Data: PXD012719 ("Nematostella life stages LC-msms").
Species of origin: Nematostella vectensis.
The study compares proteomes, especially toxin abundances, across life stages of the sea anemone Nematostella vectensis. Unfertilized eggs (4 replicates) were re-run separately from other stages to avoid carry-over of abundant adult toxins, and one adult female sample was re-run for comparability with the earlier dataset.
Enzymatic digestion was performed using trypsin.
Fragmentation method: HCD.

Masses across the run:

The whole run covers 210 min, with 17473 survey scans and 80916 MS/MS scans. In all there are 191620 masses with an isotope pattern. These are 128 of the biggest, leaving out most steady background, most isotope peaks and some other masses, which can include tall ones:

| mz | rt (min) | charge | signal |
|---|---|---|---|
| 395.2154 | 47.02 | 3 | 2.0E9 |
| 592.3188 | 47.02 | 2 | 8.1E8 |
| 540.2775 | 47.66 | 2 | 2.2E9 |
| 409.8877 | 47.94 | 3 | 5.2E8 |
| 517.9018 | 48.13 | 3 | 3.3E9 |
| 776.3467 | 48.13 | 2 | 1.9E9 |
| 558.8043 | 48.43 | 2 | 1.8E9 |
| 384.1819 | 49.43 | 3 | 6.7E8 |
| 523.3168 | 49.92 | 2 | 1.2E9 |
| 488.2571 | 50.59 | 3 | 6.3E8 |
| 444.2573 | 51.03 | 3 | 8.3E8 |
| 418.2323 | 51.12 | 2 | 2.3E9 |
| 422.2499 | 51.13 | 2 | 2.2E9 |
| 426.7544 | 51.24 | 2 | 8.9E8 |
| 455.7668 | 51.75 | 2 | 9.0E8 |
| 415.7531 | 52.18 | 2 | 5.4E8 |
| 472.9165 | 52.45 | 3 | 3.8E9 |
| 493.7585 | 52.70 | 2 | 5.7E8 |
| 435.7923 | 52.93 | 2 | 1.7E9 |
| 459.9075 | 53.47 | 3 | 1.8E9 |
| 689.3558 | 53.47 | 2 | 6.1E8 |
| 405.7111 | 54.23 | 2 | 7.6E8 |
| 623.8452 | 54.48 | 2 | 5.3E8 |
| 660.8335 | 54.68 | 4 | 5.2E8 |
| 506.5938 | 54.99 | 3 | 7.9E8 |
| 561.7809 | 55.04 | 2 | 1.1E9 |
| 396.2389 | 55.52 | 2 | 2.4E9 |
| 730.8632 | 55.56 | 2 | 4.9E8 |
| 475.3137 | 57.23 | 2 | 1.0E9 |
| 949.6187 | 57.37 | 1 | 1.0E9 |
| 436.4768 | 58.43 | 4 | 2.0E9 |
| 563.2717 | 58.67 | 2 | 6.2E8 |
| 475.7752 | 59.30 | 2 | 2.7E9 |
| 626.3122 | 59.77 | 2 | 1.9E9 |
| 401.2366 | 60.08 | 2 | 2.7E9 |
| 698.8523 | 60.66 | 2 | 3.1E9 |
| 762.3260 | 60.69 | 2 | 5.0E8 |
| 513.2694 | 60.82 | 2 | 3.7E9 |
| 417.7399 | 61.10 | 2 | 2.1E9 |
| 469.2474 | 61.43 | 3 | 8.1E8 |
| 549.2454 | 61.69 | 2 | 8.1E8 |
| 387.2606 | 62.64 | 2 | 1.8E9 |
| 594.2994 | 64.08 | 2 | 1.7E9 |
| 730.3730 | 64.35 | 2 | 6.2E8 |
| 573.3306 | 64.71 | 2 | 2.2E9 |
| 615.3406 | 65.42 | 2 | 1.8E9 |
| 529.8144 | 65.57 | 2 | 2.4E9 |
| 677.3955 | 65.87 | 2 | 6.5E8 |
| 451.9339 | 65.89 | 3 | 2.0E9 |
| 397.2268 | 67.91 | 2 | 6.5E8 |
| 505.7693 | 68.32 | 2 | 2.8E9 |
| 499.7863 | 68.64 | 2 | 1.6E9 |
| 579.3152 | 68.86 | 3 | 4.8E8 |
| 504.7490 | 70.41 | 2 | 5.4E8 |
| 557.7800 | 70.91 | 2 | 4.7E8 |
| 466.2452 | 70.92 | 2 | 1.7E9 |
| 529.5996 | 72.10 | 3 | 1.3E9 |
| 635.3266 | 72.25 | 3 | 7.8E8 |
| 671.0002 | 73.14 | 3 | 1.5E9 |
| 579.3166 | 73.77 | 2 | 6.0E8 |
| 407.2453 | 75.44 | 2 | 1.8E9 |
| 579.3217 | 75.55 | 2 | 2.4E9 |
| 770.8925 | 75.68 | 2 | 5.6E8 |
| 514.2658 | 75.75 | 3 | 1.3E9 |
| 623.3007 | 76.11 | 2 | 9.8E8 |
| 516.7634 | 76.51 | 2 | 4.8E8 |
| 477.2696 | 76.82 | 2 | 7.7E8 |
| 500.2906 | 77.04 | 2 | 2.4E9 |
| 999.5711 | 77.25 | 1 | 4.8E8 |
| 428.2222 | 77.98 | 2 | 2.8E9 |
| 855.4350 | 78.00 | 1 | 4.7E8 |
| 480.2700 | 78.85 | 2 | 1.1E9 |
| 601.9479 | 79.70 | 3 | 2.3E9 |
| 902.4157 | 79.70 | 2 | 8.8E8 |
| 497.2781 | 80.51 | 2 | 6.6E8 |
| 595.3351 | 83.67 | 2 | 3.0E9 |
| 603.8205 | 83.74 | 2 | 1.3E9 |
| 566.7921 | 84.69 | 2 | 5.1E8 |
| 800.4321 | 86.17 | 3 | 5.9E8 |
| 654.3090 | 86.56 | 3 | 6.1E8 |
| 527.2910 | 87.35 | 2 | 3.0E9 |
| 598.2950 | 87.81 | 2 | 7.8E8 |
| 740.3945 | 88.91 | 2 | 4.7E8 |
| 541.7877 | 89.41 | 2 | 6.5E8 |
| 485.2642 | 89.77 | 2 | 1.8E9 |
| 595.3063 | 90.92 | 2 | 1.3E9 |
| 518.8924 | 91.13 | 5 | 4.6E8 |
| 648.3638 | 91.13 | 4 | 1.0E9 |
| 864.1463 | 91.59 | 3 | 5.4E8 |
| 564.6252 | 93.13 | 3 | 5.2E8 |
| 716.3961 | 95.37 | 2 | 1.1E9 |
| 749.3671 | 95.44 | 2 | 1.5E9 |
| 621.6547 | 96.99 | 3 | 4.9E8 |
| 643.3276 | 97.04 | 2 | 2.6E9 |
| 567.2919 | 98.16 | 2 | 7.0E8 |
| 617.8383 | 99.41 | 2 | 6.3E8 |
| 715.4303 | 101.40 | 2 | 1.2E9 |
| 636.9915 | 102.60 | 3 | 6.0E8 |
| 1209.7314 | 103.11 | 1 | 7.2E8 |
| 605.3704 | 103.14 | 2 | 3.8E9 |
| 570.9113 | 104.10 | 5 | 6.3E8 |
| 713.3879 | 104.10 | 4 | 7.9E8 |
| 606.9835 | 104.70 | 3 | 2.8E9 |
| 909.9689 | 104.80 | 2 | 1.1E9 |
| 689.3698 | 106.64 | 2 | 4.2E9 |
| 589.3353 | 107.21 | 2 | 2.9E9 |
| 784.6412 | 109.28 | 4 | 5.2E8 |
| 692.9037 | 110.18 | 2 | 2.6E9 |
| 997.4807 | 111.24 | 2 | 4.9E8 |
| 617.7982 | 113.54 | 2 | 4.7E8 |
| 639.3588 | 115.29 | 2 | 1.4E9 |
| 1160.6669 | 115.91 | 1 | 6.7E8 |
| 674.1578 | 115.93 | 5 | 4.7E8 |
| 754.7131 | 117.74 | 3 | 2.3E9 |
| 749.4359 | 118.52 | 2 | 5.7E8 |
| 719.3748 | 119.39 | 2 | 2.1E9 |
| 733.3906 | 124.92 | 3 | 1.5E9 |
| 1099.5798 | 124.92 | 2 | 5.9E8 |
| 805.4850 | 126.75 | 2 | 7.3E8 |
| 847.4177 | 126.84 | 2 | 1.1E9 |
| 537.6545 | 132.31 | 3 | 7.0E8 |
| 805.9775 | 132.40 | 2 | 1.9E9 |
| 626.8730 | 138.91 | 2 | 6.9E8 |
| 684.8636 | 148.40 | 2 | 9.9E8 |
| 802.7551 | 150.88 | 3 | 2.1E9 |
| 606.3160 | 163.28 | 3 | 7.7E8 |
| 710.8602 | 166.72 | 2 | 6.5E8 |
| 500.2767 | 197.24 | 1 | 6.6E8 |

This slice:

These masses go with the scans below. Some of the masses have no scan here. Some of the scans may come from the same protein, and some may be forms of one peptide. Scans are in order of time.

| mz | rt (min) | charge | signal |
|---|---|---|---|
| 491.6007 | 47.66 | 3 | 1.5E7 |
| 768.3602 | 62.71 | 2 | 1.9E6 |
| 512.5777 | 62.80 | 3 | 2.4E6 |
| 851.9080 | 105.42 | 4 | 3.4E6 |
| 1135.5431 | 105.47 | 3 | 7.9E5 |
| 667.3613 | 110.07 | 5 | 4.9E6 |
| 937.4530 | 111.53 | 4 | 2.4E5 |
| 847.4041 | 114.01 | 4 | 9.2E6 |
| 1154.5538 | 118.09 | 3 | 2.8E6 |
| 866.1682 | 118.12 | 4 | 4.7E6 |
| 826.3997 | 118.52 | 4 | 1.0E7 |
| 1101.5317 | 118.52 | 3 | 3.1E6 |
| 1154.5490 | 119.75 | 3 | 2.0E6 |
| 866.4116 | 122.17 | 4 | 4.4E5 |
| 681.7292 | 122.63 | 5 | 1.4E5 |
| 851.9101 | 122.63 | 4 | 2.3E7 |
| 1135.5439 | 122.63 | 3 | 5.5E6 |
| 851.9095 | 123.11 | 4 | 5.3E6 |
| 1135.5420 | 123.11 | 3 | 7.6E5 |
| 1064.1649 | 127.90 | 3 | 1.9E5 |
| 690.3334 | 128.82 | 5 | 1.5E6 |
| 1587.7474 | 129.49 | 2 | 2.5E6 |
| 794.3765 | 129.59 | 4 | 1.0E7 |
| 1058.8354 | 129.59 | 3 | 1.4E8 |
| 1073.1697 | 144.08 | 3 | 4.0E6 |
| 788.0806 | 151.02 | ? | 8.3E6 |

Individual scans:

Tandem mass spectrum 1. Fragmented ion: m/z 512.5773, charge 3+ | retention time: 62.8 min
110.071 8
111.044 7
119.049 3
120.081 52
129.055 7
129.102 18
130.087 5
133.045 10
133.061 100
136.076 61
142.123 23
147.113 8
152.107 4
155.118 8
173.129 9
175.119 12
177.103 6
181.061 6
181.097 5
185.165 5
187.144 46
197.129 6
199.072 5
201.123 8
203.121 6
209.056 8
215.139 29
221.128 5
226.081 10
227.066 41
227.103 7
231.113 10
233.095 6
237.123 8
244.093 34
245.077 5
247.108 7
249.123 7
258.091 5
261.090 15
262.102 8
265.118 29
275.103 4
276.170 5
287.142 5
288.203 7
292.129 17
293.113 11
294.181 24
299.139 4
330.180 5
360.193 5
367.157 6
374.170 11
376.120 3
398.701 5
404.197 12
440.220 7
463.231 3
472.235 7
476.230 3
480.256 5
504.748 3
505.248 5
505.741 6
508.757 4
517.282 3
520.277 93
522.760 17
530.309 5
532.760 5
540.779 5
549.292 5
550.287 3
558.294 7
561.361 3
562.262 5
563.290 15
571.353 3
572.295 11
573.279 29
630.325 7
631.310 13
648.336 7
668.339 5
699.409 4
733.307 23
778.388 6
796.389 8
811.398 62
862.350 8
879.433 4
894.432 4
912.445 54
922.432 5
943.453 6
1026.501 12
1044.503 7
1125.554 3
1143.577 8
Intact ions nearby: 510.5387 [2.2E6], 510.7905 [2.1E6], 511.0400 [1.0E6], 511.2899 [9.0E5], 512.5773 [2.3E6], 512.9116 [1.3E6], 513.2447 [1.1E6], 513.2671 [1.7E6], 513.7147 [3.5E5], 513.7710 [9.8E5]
Proposed sequence: TKHENSVFTVMEN
ID confidence: 99%
Protein: Vitellogenin (NEMVEDRAFT_v1g205229, A7S177)
Assigned peaks: 110.071 = imm. H, 120.081 = imm. F, 133.061 = y1, 244.093 = y2-H2O, 245.077 = y2-NH3, 262.102 = y2, 376.120 = y3-NH3, 398.701 = b7 2+, 463.231 = b8-H2O 2+, 472.235 = b8 2+, 522.760 = b9 2+, 563.290 = b10-H2O 2+, 572.295 = b10 2+, 778.388 = b7-H2O, 796.389 = b7, 943.453 = b8, 1026.501 = b9-H2O, 1044.503 = b9, 1125.554 = b10-H2O, 1143.577 = b10

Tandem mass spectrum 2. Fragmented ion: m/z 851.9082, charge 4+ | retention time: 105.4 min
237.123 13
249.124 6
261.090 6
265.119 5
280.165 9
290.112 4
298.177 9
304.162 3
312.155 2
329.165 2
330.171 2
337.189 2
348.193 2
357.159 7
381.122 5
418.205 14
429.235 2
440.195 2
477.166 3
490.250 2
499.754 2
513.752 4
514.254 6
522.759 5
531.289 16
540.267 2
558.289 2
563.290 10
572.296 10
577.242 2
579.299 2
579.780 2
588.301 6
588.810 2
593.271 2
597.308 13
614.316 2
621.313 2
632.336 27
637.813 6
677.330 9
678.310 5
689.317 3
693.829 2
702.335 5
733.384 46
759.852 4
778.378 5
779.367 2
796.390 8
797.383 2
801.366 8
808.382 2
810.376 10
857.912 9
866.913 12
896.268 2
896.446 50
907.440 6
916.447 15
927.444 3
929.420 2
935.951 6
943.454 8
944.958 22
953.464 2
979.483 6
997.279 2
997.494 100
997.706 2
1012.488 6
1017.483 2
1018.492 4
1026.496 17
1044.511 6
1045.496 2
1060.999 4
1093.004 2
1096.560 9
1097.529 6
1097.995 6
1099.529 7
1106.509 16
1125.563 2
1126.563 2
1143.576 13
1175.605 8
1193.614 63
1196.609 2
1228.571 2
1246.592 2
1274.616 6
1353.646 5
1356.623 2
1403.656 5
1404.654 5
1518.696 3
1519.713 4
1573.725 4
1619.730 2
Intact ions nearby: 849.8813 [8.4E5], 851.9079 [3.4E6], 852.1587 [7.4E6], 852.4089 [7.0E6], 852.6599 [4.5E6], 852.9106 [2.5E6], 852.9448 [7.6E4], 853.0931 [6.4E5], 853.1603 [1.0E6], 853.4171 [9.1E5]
Compared with scan 1, this peptide measures about 1868.89 Da heavier. Recurring here: scan 1's b7, b8, b9, b9 2+, b10 and b10 2+.
Proposed sequence: TKHENSVFTVMEN(deam)TLVGYC(cam)PVTYTTLNER
ID confidence: 99%
Protein: Vitellogenin (NEMVEDRAFT_v1g205229, A7S177)
Assigned peaks: 237.123 = internal TY-CO, 249.124 = internal FT, 261.090 = internal ME, 265.119 = internal TY, 280.165 = internal PVT-H2O, 298.177 = internal PVT, 304.162 = y2, 348.193 = internal VFT, 357.159 = internal C(cam)PV, 381.122 = internal GYC(cam), 418.205 = y3, 429.235 = internal N(deam)TLV, 477.166 = internal MEN(deam)T, 490.250 = y8-H2O 2+, 513.752 = b9-H2O 2+, 514.254 = y4-NH3, 522.759 = b9 2+, 531.289 = y4, 540.267 = y9-NH3 2+, 563.290 = b10-H2O 2+, 572.296 = b10 2+, 588.301 = y10-H2O 2+, 593.271 = b5-NH3, 597.308 = y10 2+, 632.336 = y5, 637.813 = b11 2+, 677.330 = y11 2+, 693.829 = b12-NH3 2+, 702.335 = b12 2+, 733.384 = y6, 759.852 = b13 2+, 778.378 = b7-H2O, 779.367 = b7-NH3, 796.390 = b7, 801.366 = b14-H2O 2+, 810.376 = b14 2+, 857.912 = b15-H2O 2+, 866.913 = b15 2+, 896.446 = y7, 907.440 = b16-H2O 2+, 916.447 = b16 2+, 935.951 = b17-H2O 2+, 943.454 = b8, 944.958 = b17 2+, 979.483 = y8-H2O, 997.494 = y8, 1017.483 = b18-H2O 2+, 1026.496 = b18 2+, 1044.511 = b9, 1096.560 = y9, 1097.995 = b19-NH3 2+, 1106.509 = b19 2+, 1125.563 = b10-H2O, 1126.563 = b10-NH3, 1143.576 = b10, 1175.605 = y10-H2O, 1193.614 = y10, 1246.592 = b22-NH3 2+, 1274.616 = b11, 1353.646 = y11, 1403.656 = b12, 1404.654 = b12 iso1, 1518.696 = b13, 1519.713 = y26 2+, 1573.725 = y13, 1619.730 = b14

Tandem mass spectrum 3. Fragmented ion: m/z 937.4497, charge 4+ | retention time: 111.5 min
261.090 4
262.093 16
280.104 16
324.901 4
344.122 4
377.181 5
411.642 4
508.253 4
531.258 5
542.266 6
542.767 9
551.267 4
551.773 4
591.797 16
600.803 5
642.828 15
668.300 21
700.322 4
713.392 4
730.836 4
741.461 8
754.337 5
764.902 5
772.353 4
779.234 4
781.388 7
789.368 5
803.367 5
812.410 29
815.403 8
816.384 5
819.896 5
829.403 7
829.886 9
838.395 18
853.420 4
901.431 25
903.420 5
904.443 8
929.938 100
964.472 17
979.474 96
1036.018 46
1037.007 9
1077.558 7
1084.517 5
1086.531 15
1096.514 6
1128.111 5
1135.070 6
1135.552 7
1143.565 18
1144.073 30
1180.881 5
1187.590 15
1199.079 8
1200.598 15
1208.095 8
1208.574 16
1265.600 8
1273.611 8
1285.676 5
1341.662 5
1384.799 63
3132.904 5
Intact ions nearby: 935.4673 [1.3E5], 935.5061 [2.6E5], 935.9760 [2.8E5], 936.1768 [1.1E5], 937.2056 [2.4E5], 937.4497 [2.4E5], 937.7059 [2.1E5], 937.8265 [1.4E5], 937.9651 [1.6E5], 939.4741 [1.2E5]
Proposed sequence: TK(cm)HENSVFTVMENTLVGYC(cam)PVTYTTLNERER
ID confidence: 35%
Next best: another sequence or form [65%]
Protein: Vitellogenin (NEMVEDRAFT_v1g205229, A7S177), if the peptide is right
Assigned peaks: 261.090 = internal ME, 551.773 = b9 2+, 668.300 = b5, 789.368 = b20 3+, 819.896 = y13 2+, 829.886 = b14-H2O 2+, 901.431 = y14 2+, 929.938 = y15 2+, 964.472 = b17-H2O 2+, 979.474 = y16 2+, 1036.018 = y17 2+, 1084.517 = b9-H2O, 1086.531 = y18 2+, 1096.514 = b28 3+, 1135.070 = y19-NH3 2+, 1143.565 = y19 2+, 1144.073 = y19 2+ iso1, 1199.079 = y20-H2O 2+, 1208.095 = y20 2+, 1265.600 = y10-NH3, 1273.611 = y21 2+

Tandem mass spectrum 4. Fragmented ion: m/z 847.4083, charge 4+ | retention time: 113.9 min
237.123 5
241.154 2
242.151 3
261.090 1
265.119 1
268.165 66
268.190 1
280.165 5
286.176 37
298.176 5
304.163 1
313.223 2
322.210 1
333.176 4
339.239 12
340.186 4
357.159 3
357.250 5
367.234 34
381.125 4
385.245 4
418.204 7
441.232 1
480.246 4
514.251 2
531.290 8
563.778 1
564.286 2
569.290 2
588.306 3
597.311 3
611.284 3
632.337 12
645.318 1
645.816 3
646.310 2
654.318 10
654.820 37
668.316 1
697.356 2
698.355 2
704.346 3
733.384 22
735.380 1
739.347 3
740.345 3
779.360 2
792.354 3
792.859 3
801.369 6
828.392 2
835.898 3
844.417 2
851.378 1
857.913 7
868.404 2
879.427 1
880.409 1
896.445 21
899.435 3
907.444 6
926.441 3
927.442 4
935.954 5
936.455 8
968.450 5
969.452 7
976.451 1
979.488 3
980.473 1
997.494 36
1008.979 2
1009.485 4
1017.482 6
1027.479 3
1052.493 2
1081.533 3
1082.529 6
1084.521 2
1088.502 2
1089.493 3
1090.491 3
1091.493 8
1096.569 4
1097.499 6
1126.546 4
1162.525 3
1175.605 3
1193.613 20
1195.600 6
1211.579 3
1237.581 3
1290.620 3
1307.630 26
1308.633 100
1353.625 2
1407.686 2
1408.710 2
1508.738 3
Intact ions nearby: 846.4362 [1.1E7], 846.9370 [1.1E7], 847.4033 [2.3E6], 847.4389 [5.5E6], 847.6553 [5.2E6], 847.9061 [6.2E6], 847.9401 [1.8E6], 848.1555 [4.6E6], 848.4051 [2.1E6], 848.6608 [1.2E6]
Compared with scan 2, this peptide measures about 18.00 Da lighter. Recurring here: that scan's y5, y6, y7, y8, y9, y10, y10 2+ and y11. Shifted by that mass, divided by the ion's charge: that scan's b14 2+ to 801.369, b15 2+ to 857.913, b16 2+ to 907.444, b17 2+ to 935.954, b18 2+ to 1017.482.
Proposed sequence: TKHEN(-nh3)SVFTVMENTLVGYC(cam)PVTYTTLNER
ID confidence: 65%
Next best: another sequence or form [35%]
Protein: Vitellogenin (NEMVEDRAFT_v1g205229, A7S177), if the peptide is right
Assigned peaks: 280.165 = internal PVT-H2O, 298.176 = internal PVT, 304.163 = y2, 357.159 = internal C(cam)PV, 381.125 = internal GYC(cam), 418.204 = y3, 514.251 = b9 2+, 531.290 = y4, 563.778 = b10 2+, 588.306 = y10-H2O 2+, 597.311 = y10 2+, 632.337 = y5, 668.316 = y11-H2O 2+, 733.384 = y6, 779.360 = b7, 792.354 = b14-H2O 2+, 792.859 = b14-NH3 2+, 801.369 = b14 2+, 828.392 = y14-NH3 2+, 857.913 = b15 2+, 879.427 = y7-NH3, 896.445 = y7, 907.444 = b16 2+, 926.441 = b8, 927.442 = b17-NH3 2+, 935.954 = b17 2+, 936.455 = b17 2+ iso1, 979.488 = y8-H2O, 980.473 = y8-NH3, 997.494 = y8, 1008.979 = b18-NH3 2+, 1009.485 = b9-H2O, 1017.482 = b18 2+, 1027.479 = b9, 1088.502 = b19-H2O 2+, 1096.569 = y9, 1097.499 = b19 2+, 1126.546 = b10, 1175.605 = y10-H2O, 1193.613 = y10, 1237.581 = b22-NH3 2+, 1353.625 = y11

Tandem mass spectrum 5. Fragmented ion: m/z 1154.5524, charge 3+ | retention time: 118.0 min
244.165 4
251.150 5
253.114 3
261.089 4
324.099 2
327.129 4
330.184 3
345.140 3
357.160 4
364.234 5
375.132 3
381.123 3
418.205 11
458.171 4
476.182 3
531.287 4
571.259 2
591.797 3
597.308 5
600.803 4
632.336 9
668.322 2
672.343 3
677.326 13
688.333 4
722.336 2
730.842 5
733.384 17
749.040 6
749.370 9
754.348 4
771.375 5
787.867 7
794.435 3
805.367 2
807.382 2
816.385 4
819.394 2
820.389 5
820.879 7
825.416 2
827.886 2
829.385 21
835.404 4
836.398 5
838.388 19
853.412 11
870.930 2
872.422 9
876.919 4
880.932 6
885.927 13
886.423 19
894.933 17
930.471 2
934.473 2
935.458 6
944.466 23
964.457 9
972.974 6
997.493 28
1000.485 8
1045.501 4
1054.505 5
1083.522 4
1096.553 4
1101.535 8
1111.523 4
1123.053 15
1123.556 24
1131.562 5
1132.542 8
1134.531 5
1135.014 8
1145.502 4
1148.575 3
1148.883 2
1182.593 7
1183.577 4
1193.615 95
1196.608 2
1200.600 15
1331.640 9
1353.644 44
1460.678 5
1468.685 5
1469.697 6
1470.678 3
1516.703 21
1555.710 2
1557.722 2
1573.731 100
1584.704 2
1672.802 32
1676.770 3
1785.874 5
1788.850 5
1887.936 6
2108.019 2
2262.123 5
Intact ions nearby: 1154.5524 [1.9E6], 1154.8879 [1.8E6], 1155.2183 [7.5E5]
Proposed sequence: (ac)-TKHENSVFTVM(ox)ENTLVGYC(cam)PVTYTTLNER
ID confidence: 20%
Next best: TK(ac)HENSVFTVM(ox)ENTLVGYC(cam)PVTYTTLNER [10%]; another sequence or form [70%]
Protein: Vitellogenin (NEMVEDRAFT_v1g205229, A7S177), if the peptide is right
Assigned peaks (top candidate): 244.165 = a2, 324.099 = internal YC(cam), 327.129 = internal ENT-H2O, 345.140 = internal ENT, 357.160 = internal C(cam)PV, 381.123 = internal GYC(cam), 418.205 = y3, 531.287 = y4, 597.308 = y10 2+, 632.336 = y5, 668.322 = y11-H2O 2+, 677.326 = y11 2+, 722.336 = b12-H2O 2+, 733.384 = y6, 820.389 = b7-H2O, 827.886 = y14-H2O 2+, 886.423 = b15-H2O 2+, 935.458 = y16-NH3 2+, 964.457 = b17-H2O 2+, 997.493 = y8, 1096.553 = y9, 1135.014 = b19 2+, 1148.883 = p-NH3 3+, 1193.615 = y10, 1353.644 = y11, 1516.703 = y12, 1555.710 = y13-H2O, 1573.731 = y13, 1672.802 = y14, 1676.770 = b14, 1785.874 = y15

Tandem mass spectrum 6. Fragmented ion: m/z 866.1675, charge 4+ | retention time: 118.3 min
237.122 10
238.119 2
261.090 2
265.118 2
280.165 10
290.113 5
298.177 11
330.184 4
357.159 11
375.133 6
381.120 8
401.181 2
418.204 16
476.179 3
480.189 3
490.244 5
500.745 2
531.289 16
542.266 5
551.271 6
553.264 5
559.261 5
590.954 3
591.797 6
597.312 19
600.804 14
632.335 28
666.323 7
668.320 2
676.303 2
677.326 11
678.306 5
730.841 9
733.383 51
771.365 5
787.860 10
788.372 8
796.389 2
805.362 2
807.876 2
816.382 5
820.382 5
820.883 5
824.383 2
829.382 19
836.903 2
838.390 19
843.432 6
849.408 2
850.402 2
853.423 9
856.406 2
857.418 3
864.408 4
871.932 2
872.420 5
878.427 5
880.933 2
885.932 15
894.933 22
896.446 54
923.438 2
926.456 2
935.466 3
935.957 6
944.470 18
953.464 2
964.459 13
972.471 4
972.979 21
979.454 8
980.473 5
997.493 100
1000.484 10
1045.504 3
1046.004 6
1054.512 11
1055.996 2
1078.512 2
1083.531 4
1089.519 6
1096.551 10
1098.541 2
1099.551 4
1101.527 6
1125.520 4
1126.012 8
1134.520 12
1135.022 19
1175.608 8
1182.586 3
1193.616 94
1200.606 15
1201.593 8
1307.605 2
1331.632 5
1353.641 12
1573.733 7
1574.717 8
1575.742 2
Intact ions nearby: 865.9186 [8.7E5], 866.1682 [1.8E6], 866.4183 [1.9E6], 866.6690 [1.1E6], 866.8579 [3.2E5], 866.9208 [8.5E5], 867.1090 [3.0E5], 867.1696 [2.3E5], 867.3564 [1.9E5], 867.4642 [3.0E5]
Proposed sequence: (ac)-TKHENSVFTVM(ox)ENTLVGYC(cam)PVTYTTLNER
ID confidence: 15%
Next best: TK(ac)HENSVFTVM(ox)ENTLVGYC(cam)PVTYTTLNER [15%]; another sequence or form [70%]
Protein: Vitellogenin (NEMVEDRAFT_v1g205229, A7S177), if the peptide is right
Assigned peaks (top candidate): 237.122 = internal TY-CO, 265.118 = internal TY, 280.165 = internal PVT-H2O, 298.177 = internal PVT, 357.159 = internal C(cam)PV, 381.120 = internal GYC(cam), 401.181 = y3-NH3, 418.204 = y3, 480.189 = internal VGYC(cam), 490.244 = y8-H2O 2+, 531.289 = y4, 597.312 = y10 2+, 632.335 = y5, 668.320 = y11-H2O 2+, 677.326 = y11 2+, 733.383 = y6, 836.903 = y14 2+, 896.446 = y7, 935.957 = b16-H2O 2+, 964.459 = b17-H2O 2+, 980.473 = y8-NH3, 997.493 = y8, 1046.004 = b18-H2O 2+, 1126.012 = b19-H2O 2+, 1135.022 = b19 2+, 1175.608 = y10-H2O, 1193.616 = y10, 1353.641 = y11, 1573.733 = y13

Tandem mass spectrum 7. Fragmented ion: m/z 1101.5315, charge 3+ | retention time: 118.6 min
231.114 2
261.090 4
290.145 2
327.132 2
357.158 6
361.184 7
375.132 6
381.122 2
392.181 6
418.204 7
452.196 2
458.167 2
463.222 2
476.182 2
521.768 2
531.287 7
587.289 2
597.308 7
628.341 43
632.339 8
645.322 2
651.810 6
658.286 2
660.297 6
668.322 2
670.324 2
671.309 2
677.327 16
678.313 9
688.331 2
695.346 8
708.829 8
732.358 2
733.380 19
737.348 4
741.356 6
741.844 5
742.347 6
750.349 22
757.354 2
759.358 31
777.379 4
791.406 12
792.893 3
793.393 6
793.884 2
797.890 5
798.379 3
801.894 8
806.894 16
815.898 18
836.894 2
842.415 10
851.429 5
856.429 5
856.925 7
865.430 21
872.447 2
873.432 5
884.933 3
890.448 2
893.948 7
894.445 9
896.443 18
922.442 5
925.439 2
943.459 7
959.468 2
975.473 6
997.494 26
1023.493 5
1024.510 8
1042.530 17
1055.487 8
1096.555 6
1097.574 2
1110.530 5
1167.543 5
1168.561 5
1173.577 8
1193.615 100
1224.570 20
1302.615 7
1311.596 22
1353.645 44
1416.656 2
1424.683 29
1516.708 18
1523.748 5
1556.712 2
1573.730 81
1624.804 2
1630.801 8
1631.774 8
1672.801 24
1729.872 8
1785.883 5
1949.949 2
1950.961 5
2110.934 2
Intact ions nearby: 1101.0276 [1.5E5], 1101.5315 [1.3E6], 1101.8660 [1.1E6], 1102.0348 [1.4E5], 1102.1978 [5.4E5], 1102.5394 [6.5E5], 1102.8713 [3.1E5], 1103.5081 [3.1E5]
Compared with scan 2, this peptide measures about 102.03 Da lighter. Shared peaks include scan 2's y7, y8, y9, y10, y10 2+, y11, y11 2+ and y13. Shifted by that mass, divided by the ion's charge: that scan's b13 to 1416.656 (b12 here), b13 2+ to 708.829 (b12 2+ here), b14 2+ to 759.358 (b13 2+ here), b15 2+ to 815.898 (b14 2+ here), b16 2+ to 865.430 (b15 2+ here).
Proposed sequence: KHENSVFTVMENTLVGYC(cam)PVTYTTLNER
ID confidence: 99%
Protein: Vitellogenin (NEMVEDRAFT_v1g205229, A7S177)
Assigned peaks: 231.114 = internal VM, 261.090 = internal ME, 357.158 = internal C(cam)PV, 375.132 = internal MEN, 381.122 = internal GYC(cam), 418.204 = y3, 476.182 = internal MENT, 521.768 = b9 2+, 531.287 = y4, 587.289 = b10 2+, 597.308 = y10 2+, 632.339 = y5, 651.810 = b11 2+, 668.322 = y11-H2O 2+, 677.327 = y11 2+, 678.313 = b6-NH3, 695.346 = b6, 708.829 = b12 2+, 733.380 = y6, 750.349 = b13-H2O 2+, 759.358 = b13 2+, 806.894 = b14-H2O 2+, 815.898 = b14 2+, 836.894 = y14 2+, 842.415 = b7, 856.429 = b15-H2O 2+, 856.925 = b15-NH3 2+, 865.430 = b15 2+, 884.933 = b16-H2O 2+, 893.948 = b16 2+, 894.445 = b16 2+ iso1, 896.443 = y7, 943.459 = b8, 975.473 = b17 2+, 997.494 = y8, 1024.510 = b9-H2O, 1042.530 = b9, 1055.487 = b18 2+, 1096.555 = y9, 1173.577 = b10, 1193.615 = y10, 1302.615 = b11, 1353.645 = y11, 1416.656 = b12, 1516.708 = y12, 1556.712 = y13-NH3, 1573.730 = y13, 1630.801 = b14, 1672.801 = y14, 1729.872 = b15, 1785.883 = y15, 1949.949 = b17, 1950.961 = b17 iso1

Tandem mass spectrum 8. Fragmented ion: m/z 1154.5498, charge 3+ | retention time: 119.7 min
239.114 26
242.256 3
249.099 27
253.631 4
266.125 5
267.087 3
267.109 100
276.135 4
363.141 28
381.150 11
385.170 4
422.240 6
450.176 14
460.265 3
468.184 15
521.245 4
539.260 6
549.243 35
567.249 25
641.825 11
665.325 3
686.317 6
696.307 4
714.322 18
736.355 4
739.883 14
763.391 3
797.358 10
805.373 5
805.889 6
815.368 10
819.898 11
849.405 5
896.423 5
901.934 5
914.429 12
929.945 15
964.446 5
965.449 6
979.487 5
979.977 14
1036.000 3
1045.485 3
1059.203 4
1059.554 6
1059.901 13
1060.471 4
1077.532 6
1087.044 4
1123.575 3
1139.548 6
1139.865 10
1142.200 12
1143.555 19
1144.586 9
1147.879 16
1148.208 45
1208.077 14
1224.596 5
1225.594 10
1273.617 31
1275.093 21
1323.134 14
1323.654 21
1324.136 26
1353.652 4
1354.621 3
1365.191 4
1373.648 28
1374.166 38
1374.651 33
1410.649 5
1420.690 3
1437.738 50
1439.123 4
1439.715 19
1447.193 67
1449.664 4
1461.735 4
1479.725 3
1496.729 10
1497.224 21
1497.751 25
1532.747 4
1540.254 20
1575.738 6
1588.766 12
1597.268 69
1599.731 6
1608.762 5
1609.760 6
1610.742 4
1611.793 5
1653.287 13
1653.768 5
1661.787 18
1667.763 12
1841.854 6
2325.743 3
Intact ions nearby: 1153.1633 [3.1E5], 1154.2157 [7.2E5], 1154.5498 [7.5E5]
Proposed sequence: HENSVFTVMENTLVGYC(cam)PVTYTTLNERER selected as M+2
ID confidence: 99%
Protein: Vitellogenin (NEMVEDRAFT_v1g205229, A7S177)
Assigned peaks: 239.114 = a2, 249.099 = b2-H2O, 267.109 = b2, 363.141 = b3-H2O, 381.150 = b3, 450.176 = b4-H2O, 460.265 = y3, 468.184 = b4, 539.260 = a5, 549.243 = b5-H2O, 567.249 = b5, 641.825 = y10 2+, 686.317 = y5-NH3, 696.307 = b6-H2O, 714.322 = b6, 739.883 = y12 2+, 797.358 = b7-H2O, 815.368 = b7, 819.898 = y13 2+, 896.423 = b8-H2O, 914.429 = b8, 929.945 = y15 2+, 979.487 = y16 2+, 1036.000 = y17 2+, 1045.485 = b9, 1077.532 = y18-H2O 2+, 1143.555 = y19 2+, 1147.879 = p-H2O 3+, 1148.208 = p-NH3 3+, 1208.077 = y20 2+, 1273.617 = y21 2+, 1323.134 = y22 2+, 1373.648 = y23 2+, 1447.193 = y24 2+, 1461.735 = y12-NH3, 1496.729 = y25 2+, 1497.224 = y25 2+ iso1, 1540.254 = y26 2+, 1588.766 = y27-NH3 2+, 1597.268 = y27 2+, 1653.287 = y28-NH3 2+, 1661.787 = y28 2+, 1841.854 = y15-NH3

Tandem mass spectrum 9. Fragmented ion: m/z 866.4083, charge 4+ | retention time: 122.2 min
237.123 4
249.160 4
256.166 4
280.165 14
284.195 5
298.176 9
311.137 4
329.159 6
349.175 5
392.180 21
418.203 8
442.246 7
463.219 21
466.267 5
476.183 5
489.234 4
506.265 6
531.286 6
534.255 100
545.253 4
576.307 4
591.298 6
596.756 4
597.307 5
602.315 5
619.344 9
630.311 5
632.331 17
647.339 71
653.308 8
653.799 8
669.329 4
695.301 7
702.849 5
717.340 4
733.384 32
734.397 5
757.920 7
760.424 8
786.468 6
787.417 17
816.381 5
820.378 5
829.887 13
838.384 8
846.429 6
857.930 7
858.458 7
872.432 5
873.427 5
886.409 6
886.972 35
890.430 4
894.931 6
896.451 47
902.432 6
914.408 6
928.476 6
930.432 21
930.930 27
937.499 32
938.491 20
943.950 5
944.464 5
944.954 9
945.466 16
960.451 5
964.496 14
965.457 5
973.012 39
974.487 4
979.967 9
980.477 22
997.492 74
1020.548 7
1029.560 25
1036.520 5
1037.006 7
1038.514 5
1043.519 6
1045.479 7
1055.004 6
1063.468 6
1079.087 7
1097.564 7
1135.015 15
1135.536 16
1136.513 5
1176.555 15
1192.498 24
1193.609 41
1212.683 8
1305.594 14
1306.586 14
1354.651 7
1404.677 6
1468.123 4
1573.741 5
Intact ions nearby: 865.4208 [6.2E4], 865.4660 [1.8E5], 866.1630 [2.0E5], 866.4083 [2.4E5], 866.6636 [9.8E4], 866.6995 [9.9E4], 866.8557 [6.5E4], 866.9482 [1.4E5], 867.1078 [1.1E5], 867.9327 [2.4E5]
Proposed sequence: (carb)-TKHENSVFTVM(ox)ENTLVGYC(cam)PVTYTTLNER
ID confidence: 25%
Next best: another sequence or form [75%]
Protein: Vitellogenin (NEMVEDRAFT_v1g205229, A7S177), if the peptide is right
Assigned peaks: 280.165 = internal PVT-H2O, 298.176 = internal PVT, 418.203 = y3, 531.286 = y4, 597.307 = y10 2+, 632.331 = y5, 653.308 = b5, 733.384 = y6, 896.451 = y7, 945.466 = b16 2+, 965.457 = b17-NH3 2+, 980.477 = y8-NH3, 997.492 = y8, 1135.536 = b19 2+, 1193.609 = y10, 1573.741 = y13

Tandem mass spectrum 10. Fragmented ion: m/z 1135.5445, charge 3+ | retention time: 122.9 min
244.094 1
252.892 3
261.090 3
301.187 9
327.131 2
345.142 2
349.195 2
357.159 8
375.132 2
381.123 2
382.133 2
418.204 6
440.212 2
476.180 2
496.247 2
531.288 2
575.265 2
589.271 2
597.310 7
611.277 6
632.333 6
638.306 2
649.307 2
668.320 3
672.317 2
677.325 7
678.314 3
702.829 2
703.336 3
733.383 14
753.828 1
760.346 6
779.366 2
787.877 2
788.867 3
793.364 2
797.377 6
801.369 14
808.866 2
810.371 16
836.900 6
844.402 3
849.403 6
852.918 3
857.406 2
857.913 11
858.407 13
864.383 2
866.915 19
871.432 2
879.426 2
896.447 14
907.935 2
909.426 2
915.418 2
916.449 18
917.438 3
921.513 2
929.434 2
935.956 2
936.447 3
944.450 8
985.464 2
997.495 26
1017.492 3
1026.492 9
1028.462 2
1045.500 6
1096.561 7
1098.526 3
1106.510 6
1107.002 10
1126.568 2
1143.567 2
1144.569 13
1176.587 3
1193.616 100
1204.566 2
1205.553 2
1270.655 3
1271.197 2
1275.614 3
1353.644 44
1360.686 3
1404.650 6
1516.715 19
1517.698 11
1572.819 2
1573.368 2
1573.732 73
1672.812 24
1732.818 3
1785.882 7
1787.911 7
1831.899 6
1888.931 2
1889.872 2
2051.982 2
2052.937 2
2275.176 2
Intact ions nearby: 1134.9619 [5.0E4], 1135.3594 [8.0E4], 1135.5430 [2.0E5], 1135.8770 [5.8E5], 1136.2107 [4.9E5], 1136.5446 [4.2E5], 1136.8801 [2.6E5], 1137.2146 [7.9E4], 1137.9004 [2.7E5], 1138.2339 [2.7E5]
Same neutral mass as scan 2, at another charge, but 17 min later. A modification may sit on another residue here, which would move the fragments between the two sites. Recurring here: that scan's y7, y8, y9, y10, y10 2+, y11, y11 2+ and y13.
Proposed sequence: TKHEN(deam)SVFTVMENTLVGYC(cam)PVTYTTLNER
ID confidence: 98%
Protein: Vitellogenin (NEMVEDRAFT_v1g205229, A7S177)
Assigned peaks: 244.094 = internal EN, 261.090 = internal ME, 327.131 = internal ENT-H2O, 345.142 = internal ENT, 349.195 = b3-H2O, 357.159 = internal C(cam)PV, 375.132 = internal MEN, 381.123 = internal GYC(cam), 382.133 = internal HEN(deam), 418.204 = y3, 440.212 = y7-NH3 2+, 476.180 = internal MENT, 496.247 = b4, 531.288 = y4, 597.310 = y10 2+, 611.277 = b5, 632.333 = y5, 638.306 = b11 2+, 668.320 = y11-H2O 2+, 677.325 = y11 2+, 702.829 = b12 2+, 703.336 = b12 2+ iso1, 733.383 = y6, 779.366 = b7-H2O, 797.377 = b7, 801.369 = b14-H2O 2+, 810.371 = b14 2+, 836.900 = y14 2+, 857.913 = b15-H2O 2+, 858.407 = b15-NH3 2+, 866.915 = b15 2+, 879.426 = y7-NH3, 896.447 = y7, 907.935 = b16-NH3 2+, 916.449 = b16 2+, 935.956 = b17-H2O 2+, 936.447 = b17-NH3 2+, 944.450 = b8, 997.495 = y8, 1017.492 = b18-H2O 2+, 1026.492 = b18 2+, 1028.462 = b9-NH3, 1045.500 = b9, 1096.561 = y9, 1106.510 = b19 2+, 1107.002 = b19 2+ iso1, 1126.568 = b10-H2O, 1144.569 = b10, 1176.587 = y10-NH3, 1193.616 = y10, 1204.566 = b21 2+, 1275.614 = b11, 1353.644 = y11, 1404.650 = b12, 1516.715 = y12, 1573.732 = y13, 1672.812 = y14, 1732.818 = b15, 1785.882 = y15, 1831.899 = b16, 1888.931 = b17, 2051.982 = b18

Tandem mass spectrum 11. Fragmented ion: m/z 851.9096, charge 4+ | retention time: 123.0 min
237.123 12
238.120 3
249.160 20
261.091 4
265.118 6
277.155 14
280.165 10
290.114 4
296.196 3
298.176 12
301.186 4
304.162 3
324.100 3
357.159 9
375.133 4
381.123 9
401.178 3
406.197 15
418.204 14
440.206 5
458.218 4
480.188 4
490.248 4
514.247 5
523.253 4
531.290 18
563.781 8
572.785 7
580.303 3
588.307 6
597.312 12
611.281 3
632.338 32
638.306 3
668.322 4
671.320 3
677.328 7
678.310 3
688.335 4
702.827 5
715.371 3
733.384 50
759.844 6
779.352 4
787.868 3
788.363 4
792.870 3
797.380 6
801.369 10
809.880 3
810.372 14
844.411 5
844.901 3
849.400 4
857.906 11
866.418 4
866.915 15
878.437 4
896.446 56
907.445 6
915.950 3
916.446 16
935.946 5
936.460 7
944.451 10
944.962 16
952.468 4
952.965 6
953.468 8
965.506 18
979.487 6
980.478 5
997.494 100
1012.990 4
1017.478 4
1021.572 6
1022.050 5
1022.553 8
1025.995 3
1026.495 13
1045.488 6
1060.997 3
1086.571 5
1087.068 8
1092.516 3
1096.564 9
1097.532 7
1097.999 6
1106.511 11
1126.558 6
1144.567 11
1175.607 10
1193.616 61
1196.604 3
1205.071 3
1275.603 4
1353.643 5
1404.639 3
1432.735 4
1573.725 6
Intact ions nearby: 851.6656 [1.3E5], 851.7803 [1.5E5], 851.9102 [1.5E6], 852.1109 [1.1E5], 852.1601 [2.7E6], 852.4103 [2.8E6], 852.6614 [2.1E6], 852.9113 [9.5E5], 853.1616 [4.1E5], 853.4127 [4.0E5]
Same neutral mass as scan 10, in a different charge state and at about the same time. Recurring here: scan 10's y7, y8, y9, y10, y10 2+, y11, y11 2+ and y13.
Proposed sequence: TKHEN(deam)SVFTVMENTLVGYC(cam)PVTYTTLNER
ID confidence: 95%
Protein: Vitellogenin (NEMVEDRAFT_v1g205229, A7S177)
Assigned peaks: 237.123 = internal TY-CO, 261.091 = internal ME, 265.118 = internal TY, 280.165 = internal PVT-H2O, 298.176 = internal PVT, 304.162 = y2, 324.100 = internal YC(cam), 357.159 = internal C(cam)PV, 375.133 = internal MEN, 381.123 = internal GYC(cam), 401.178 = y3-NH3, 418.204 = y3, 480.188 = internal VGYC(cam), 490.248 = y8-H2O 2+, 514.247 = b9-H2O 2+, 523.253 = b9 2+, 531.290 = y4, 563.781 = b10-H2O 2+, 572.785 = b10 2+, 588.307 = y10-H2O 2+, 597.312 = y10 2+, 611.281 = b5, 632.338 = y5, 638.306 = b11 2+, 668.322 = y11-H2O 2+, 677.328 = y11 2+, 702.827 = b12 2+, 715.371 = y6-H2O, 733.384 = y6, 759.844 = b13 2+, 797.380 = b7, 801.369 = b14-H2O 2+, 810.372 = b14 2+, 857.906 = b15-H2O 2+, 866.915 = b15 2+, 878.437 = y7-H2O, 896.446 = y7, 907.445 = b16-H2O 2+, 916.446 = b16 2+, 935.946 = b17-H2O 2+, 944.451 = b8, 944.962 = b17 2+, 979.487 = y8-H2O, 980.478 = y8-NH3, 997.494 = y8, 1017.478 = b18-H2O 2+, 1026.495 = b18 2+, 1045.488 = b9, 1096.564 = y9, 1097.999 = b19-NH3 2+, 1106.511 = b19 2+, 1126.558 = b10-H2O, 1144.567 = b10, 1175.607 = y10-H2O, 1193.616 = y10, 1275.603 = b11, 1353.643 = y11, 1404.639 = b12, 1573.725 = y13

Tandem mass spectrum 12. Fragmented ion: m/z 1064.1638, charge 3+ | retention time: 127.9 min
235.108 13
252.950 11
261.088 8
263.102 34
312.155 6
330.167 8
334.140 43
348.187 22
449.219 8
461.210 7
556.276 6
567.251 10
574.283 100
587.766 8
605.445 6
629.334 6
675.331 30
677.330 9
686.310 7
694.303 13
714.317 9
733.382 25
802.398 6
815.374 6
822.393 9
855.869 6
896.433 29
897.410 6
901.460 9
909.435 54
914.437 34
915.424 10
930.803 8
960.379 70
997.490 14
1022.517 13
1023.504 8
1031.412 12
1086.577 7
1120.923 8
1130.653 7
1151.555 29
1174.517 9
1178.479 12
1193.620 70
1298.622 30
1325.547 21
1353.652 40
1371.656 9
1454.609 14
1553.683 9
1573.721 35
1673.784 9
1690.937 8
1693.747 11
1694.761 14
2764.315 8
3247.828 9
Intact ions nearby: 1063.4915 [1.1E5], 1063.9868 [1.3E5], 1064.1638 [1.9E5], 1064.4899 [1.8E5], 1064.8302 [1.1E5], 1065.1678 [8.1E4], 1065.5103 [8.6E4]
Compared with scan 7, the neutral mass is about 112.10 Da lighter. The peaks in common include that scan's y6, y7, y8, y10, y11, y11 2+ and y13.
Proposed sequence: HENSVFTVM(ox)ENTLVGYC(cam)PVTYTTLNER
ID confidence: 90%
Protein: Vitellogenin (NEMVEDRAFT_v1g205229, A7S177)
Assigned peaks: 567.251 = b5, 677.330 = y11 2+, 694.303 = b12-H2O 2+, 714.317 = b6, 733.382 = y6, 815.374 = b7, 896.433 = y7, 897.410 = b8-NH3, 914.437 = b8, 997.490 = y8, 1193.620 = y10, 1353.652 = y11, 1573.721 = y13

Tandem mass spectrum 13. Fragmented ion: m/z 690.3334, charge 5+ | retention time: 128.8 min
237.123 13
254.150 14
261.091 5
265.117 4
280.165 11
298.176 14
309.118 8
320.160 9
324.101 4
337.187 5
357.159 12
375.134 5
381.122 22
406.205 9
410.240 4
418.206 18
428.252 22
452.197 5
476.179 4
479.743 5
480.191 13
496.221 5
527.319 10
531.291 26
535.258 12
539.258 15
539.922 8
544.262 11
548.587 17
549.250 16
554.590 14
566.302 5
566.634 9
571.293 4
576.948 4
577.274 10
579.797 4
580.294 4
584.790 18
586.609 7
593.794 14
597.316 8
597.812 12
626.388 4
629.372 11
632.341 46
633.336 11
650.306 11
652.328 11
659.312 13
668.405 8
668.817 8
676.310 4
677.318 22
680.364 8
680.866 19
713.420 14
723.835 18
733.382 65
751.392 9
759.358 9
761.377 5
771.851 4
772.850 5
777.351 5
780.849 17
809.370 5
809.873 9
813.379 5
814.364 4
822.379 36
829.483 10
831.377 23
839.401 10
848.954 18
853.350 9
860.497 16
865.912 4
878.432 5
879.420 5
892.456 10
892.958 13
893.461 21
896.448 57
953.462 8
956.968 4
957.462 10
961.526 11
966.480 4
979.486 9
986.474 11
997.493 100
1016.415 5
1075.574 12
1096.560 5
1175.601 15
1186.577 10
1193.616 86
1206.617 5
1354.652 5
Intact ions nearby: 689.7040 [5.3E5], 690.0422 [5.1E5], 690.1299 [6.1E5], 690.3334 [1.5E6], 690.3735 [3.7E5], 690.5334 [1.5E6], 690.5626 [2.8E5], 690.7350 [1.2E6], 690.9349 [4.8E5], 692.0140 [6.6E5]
Proposed sequence: no confident match

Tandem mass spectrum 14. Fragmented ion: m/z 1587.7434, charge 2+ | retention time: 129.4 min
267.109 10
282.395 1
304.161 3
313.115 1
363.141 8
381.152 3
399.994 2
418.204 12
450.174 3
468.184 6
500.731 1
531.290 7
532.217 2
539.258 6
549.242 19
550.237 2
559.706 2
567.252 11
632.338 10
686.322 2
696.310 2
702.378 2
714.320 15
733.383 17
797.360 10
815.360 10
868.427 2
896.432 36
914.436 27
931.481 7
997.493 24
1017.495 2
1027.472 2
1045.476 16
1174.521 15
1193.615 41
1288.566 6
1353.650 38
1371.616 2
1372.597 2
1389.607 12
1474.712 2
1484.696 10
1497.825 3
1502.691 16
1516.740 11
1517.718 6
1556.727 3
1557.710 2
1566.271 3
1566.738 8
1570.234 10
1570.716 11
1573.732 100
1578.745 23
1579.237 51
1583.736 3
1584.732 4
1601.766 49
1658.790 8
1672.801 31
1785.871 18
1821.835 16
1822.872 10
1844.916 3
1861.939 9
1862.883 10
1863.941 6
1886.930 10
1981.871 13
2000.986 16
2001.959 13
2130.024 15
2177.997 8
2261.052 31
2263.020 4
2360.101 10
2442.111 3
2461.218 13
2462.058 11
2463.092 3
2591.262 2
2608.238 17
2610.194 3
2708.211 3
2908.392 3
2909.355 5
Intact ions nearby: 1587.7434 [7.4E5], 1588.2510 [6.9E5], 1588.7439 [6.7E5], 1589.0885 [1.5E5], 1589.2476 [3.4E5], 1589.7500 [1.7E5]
Against scan 12, the neutral mass is about 16.00 Da lighter. The peaks in common include scan 12's b6, b7, b8, y6, y8, y10, y11 and y13.
Proposed sequence: HENSVFTVMENTLVGYC(cam)PVTYTTLNER
ID confidence: 99%
Protein: Vitellogenin (NEMVEDRAFT_v1g205229, A7S177)
Assigned peaks: 267.109 = b2, 304.161 = y2, 363.141 = b3-H2O, 381.152 = b3, 418.204 = y3, 450.174 = b4-H2O, 468.184 = b4, 531.290 = y4, 539.258 = a5, 549.242 = b5-H2O, 567.252 = b5, 632.338 = y5, 686.322 = a6, 696.310 = b6-H2O, 714.320 = b6, 733.383 = y6, 797.360 = b7-H2O, 815.360 = b7, 914.436 = b8, 997.493 = y8, 1027.472 = b9-H2O, 1045.476 = b9, 1174.521 = b10, 1193.615 = y10, 1288.566 = b11, 1353.650 = y11, 1371.616 = b12-H2O, 1372.597 = b12-NH3, 1389.607 = b12, 1484.696 = b13-H2O, 1502.691 = b13, 1573.732 = y13, 1578.745 = p-H2O 2+, 1579.237 = p-NH3 2+, 1583.736 = b14-H2O, 1584.732 = b14-NH3, 1601.766 = b14, 1658.790 = b15, 1672.801 = y14, 1785.871 = y15, 1821.835 = b16, 1886.930 = y16, 1981.871 = b17, 2000.986 = y17, 2130.024 = y18, 2177.997 = b19, 2261.052 = y19, 2360.101 = y20, 2442.111 = b21, 2608.238 = y22, 2908.392 = y25

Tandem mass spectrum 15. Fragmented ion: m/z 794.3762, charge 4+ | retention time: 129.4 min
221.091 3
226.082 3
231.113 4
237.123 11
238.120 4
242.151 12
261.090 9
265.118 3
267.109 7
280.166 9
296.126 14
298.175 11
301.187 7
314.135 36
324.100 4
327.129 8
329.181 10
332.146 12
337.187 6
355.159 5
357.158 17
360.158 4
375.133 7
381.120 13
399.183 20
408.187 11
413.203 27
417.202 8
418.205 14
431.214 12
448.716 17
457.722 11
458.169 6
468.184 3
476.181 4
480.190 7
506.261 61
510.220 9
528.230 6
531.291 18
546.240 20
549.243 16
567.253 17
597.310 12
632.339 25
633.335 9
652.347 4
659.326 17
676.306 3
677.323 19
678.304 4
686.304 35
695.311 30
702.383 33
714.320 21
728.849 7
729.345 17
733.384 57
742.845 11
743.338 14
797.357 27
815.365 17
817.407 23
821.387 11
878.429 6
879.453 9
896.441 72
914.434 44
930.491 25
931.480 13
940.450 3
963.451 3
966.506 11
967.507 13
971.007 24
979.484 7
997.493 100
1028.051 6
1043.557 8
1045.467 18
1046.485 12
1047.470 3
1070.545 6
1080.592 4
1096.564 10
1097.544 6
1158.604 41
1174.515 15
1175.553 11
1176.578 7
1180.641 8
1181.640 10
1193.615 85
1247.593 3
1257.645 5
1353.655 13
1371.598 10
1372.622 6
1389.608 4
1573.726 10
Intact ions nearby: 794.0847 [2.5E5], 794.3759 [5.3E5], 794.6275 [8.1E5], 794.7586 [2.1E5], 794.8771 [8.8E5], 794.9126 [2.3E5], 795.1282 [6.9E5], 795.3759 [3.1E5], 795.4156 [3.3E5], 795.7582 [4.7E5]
The same neutral mass as scan 14, in a different charge state and at about the same time. Shared peaks include that scan's y3, y4, y5, y6, y8, y10, y11 and y13.
Proposed sequence: HENSVFTVMENTLVGYC(cam)PVTYTTLNER
ID confidence: 99%
Protein: Vitellogenin (NEMVEDRAFT_v1g205229, A7S177)
Assigned peaks: 221.091 = internal GY, 226.082 = b4-NH3 2+, 237.123 = internal TY-CO, 261.090 = internal ME, 265.118 = internal TY, 267.109 = b2, 280.166 = internal PVT-H2O, 298.175 = internal PVT, 324.100 = internal YC(cam), 329.181 = internal NTL, 357.158 = internal C(cam)PV, 360.158 = internal VME, 375.133 = internal MEN, 381.120 = internal GYC(cam), 399.183 = b7-H2O 2+, 408.187 = b7 2+, 418.205 = y3, 448.716 = b8-H2O 2+, 457.722 = b8 2+, 468.184 = b4, 476.181 = internal MENT, 480.190 = internal VGYC(cam), 531.291 = y4, 549.243 = b5-H2O, 567.253 = b5, 597.310 = y10 2+, 632.339 = y5, 677.323 = y11 2+, 686.304 = b12-H2O 2+, 695.311 = b12 2+, 714.320 = b6, 733.384 = y6, 742.845 = b13-H2O 2+, 743.338 = b13-NH3 2+, 797.357 = b7-H2O, 815.365 = b7, 821.387 = b15-NH3 2+, 878.429 = y7-H2O, 896.441 = y7, 914.434 = b8, 979.484 = y8-H2O, 997.493 = y8, 1045.467 = b9, 1096.564 = y9, 1174.515 = b10, 1176.578 = y10-NH3, 1193.615 = y10, 1353.655 = y11, 1371.598 = b12-H2O, 1389.608 = b12, 1573.726 = y13

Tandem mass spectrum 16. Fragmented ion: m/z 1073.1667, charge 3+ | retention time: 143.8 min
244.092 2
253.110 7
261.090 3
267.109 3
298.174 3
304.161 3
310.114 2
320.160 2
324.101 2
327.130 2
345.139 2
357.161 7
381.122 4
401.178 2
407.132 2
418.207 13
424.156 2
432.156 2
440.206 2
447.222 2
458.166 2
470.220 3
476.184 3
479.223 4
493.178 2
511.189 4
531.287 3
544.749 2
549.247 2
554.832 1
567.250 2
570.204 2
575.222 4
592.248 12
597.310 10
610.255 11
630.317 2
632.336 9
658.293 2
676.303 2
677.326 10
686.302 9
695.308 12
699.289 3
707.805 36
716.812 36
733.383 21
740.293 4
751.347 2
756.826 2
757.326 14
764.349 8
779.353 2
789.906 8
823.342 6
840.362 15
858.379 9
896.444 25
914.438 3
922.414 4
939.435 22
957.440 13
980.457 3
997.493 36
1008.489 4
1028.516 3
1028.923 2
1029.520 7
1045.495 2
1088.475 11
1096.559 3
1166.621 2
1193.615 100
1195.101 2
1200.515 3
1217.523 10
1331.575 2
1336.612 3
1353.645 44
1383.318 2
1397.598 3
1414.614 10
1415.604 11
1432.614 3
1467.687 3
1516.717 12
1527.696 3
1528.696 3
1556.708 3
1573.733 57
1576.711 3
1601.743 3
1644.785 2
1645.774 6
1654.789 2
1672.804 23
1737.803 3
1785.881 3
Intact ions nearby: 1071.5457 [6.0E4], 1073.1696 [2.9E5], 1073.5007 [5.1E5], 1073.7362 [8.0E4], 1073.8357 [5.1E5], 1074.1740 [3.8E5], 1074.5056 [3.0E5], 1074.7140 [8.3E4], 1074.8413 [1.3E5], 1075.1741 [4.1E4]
Against scan 15, this peptide measures about 43.00 Da heavier. Shared peaks include scan 15's y7, y8, y9, y10, y10 2+, y11, y11 2+ and y13. Moved by the same mass: scan 15's b2 to 310.114, b4 to 511.189, b5 to 610.255, b6 to 757.326, b7 to 858.379.
Proposed sequence: (carb)-HENSVFTVMENTLVGYC(cam)PVTYTTLNER
ID confidence: 80%
Next best: another sequence or form [20%]
Protein: Vitellogenin (NEMVEDRAFT_v1g205229, A7S177), if the peptide is right
Assigned peaks: 244.092 = internal EN, 261.090 = internal ME, 298.174 = internal PVT, 304.161 = y2, 310.114 = b2, 320.160 = internal VGY, 324.101 = internal YC(cam), 327.130 = internal ENT-H2O, 345.139 = internal ENT, 357.161 = internal C(cam)PV, 381.122 = internal GYC(cam), 401.178 = y3-NH3, 407.132 = b3-NH3, 418.207 = y3, 424.156 = b3, 470.220 = b8-H2O 2+, 479.223 = b8 2+, 493.178 = b4-H2O, 511.189 = b4, 531.287 = y4, 544.749 = b9 2+, 592.248 = b5-H2O, 597.310 = y10 2+, 610.255 = b5, 632.336 = y5, 677.326 = y11 2+, 707.805 = b12-H2O 2+, 716.812 = b12 2+, 733.383 = y6, 740.293 = b6-NH3, 757.326 = b6, 764.349 = b13-H2O 2+, 840.362 = b7-H2O, 858.379 = b7, 896.444 = y7, 939.435 = b8-H2O, 957.440 = b8, 980.457 = y8-NH3, 997.493 = y8, 1088.475 = b9, 1096.559 = y9, 1193.615 = y10, 1217.523 = b10, 1331.575 = b11, 1336.612 = y11-NH3, 1353.645 = y11, 1414.614 = b12-H2O, 1415.604 = b12-NH3, 1432.614 = b12, 1516.717 = y12, 1527.696 = b13-H2O, 1528.696 = b13-H2O iso1, 1556.708 = y13-NH3, 1573.733 = y13, 1644.785 = b14, 1654.789 = y14-H2O, 1672.804 = y14, 1785.881 = y15

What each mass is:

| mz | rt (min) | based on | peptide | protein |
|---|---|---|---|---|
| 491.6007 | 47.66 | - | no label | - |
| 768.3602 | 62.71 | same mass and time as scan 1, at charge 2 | TKHENSVFTVMEN | Vitellogenin (A7S177) |
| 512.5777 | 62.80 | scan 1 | TKHENSVFTVMEN | Vitellogenin (A7S177) |
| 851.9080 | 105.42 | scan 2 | TKHENSVFTVMEN(deam)TLVGYC(cam)PVTYTTLNER | Vitellogenin (A7S177) |
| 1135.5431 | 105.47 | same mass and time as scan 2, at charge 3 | TKHENSVFTVMEN(deam)TLVGYC(cam)PVTYTTLNER | Vitellogenin (A7S177) |
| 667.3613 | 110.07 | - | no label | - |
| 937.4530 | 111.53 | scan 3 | TK(cm)HENSVFTVMENTLVGYC(cam)PVTYTTLNERER (only a guess) | Vitellogenin (A7S177), if the peptide is right |
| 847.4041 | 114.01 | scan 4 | TKHEN(-nh3)SVFTVMENTLVGYC(cam)PVTYTTLNER (uncertain) | Vitellogenin (A7S177), if the peptide is right |
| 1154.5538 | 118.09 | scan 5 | (ac)-TKHENSVFTVM(ox)ENTLVGYC(cam)PVTYTTLNER (only a guess) | Vitellogenin (A7S177), if the peptide is right |
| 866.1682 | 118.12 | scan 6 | (ac)-TKHENSVFTVM(ox)ENTLVGYC(cam)PVTYTTLNER (only a guess) | Vitellogenin (A7S177), if the peptide is right |
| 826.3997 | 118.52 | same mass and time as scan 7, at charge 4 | KHENSVFTVMENTLVGYC(cam)PVTYTTLNER | Vitellogenin (A7S177) |
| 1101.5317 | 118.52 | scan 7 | KHENSVFTVMENTLVGYC(cam)PVTYTTLNER | Vitellogenin (A7S177) |
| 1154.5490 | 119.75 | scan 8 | HENSVFTVMENTLVGYC(cam)PVTYTTLNERER selected as M+2 | Vitellogenin (A7S177) |
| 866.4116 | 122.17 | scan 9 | (carb)-TKHENSVFTVM(ox)ENTLVGYC(cam)PVTYTTLNER (only a guess) | Vitellogenin (A7S177), if the peptide is right |
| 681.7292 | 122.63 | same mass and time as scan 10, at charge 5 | TKHEN(deam)SVFTVMENTLVGYC(cam)PVTYTTLNER | Vitellogenin (A7S177) |
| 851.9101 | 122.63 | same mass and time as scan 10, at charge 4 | TKHEN(deam)SVFTVMENTLVGYC(cam)PVTYTTLNER | Vitellogenin (A7S177) |
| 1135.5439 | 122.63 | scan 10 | TKHEN(deam)SVFTVMENTLVGYC(cam)PVTYTTLNER | Vitellogenin (A7S177) |
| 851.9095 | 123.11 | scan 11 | TKHEN(deam)SVFTVMENTLVGYC(cam)PVTYTTLNER | Vitellogenin (A7S177) |
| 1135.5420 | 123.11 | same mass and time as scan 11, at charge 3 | TKHEN(deam)SVFTVMENTLVGYC(cam)PVTYTTLNER | Vitellogenin (A7S177) |
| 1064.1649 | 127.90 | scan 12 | HENSVFTVM(ox)ENTLVGYC(cam)PVTYTTLNER | Vitellogenin (A7S177) |
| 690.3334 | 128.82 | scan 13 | no label | - |
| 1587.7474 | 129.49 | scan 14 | HENSVFTVMENTLVGYC(cam)PVTYTTLNER | Vitellogenin (A7S177) |
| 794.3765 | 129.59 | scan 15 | HENSVFTVMENTLVGYC(cam)PVTYTTLNER | Vitellogenin (A7S177) |
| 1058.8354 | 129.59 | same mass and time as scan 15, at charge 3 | HENSVFTVMENTLVGYC(cam)PVTYTTLNER | Vitellogenin (A7S177) |
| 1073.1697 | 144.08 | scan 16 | (carb)-HENSVFTVMENTLVGYC(cam)PVTYTTLNER (uncertain) | Vitellogenin (A7S177), if the peptide is right |
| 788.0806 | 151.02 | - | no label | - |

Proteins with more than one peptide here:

- Scans 1, 2, 7, 8, 10, 11, 12, 14 and 15: 5 peptides of Vitellogenin (NEMVEDRAFT_v1g205229, A7S177). These scans cover residues 217-247 of its 1488 residues. Scans 3, 4, 5, 6, 9 and 16 may belong here too.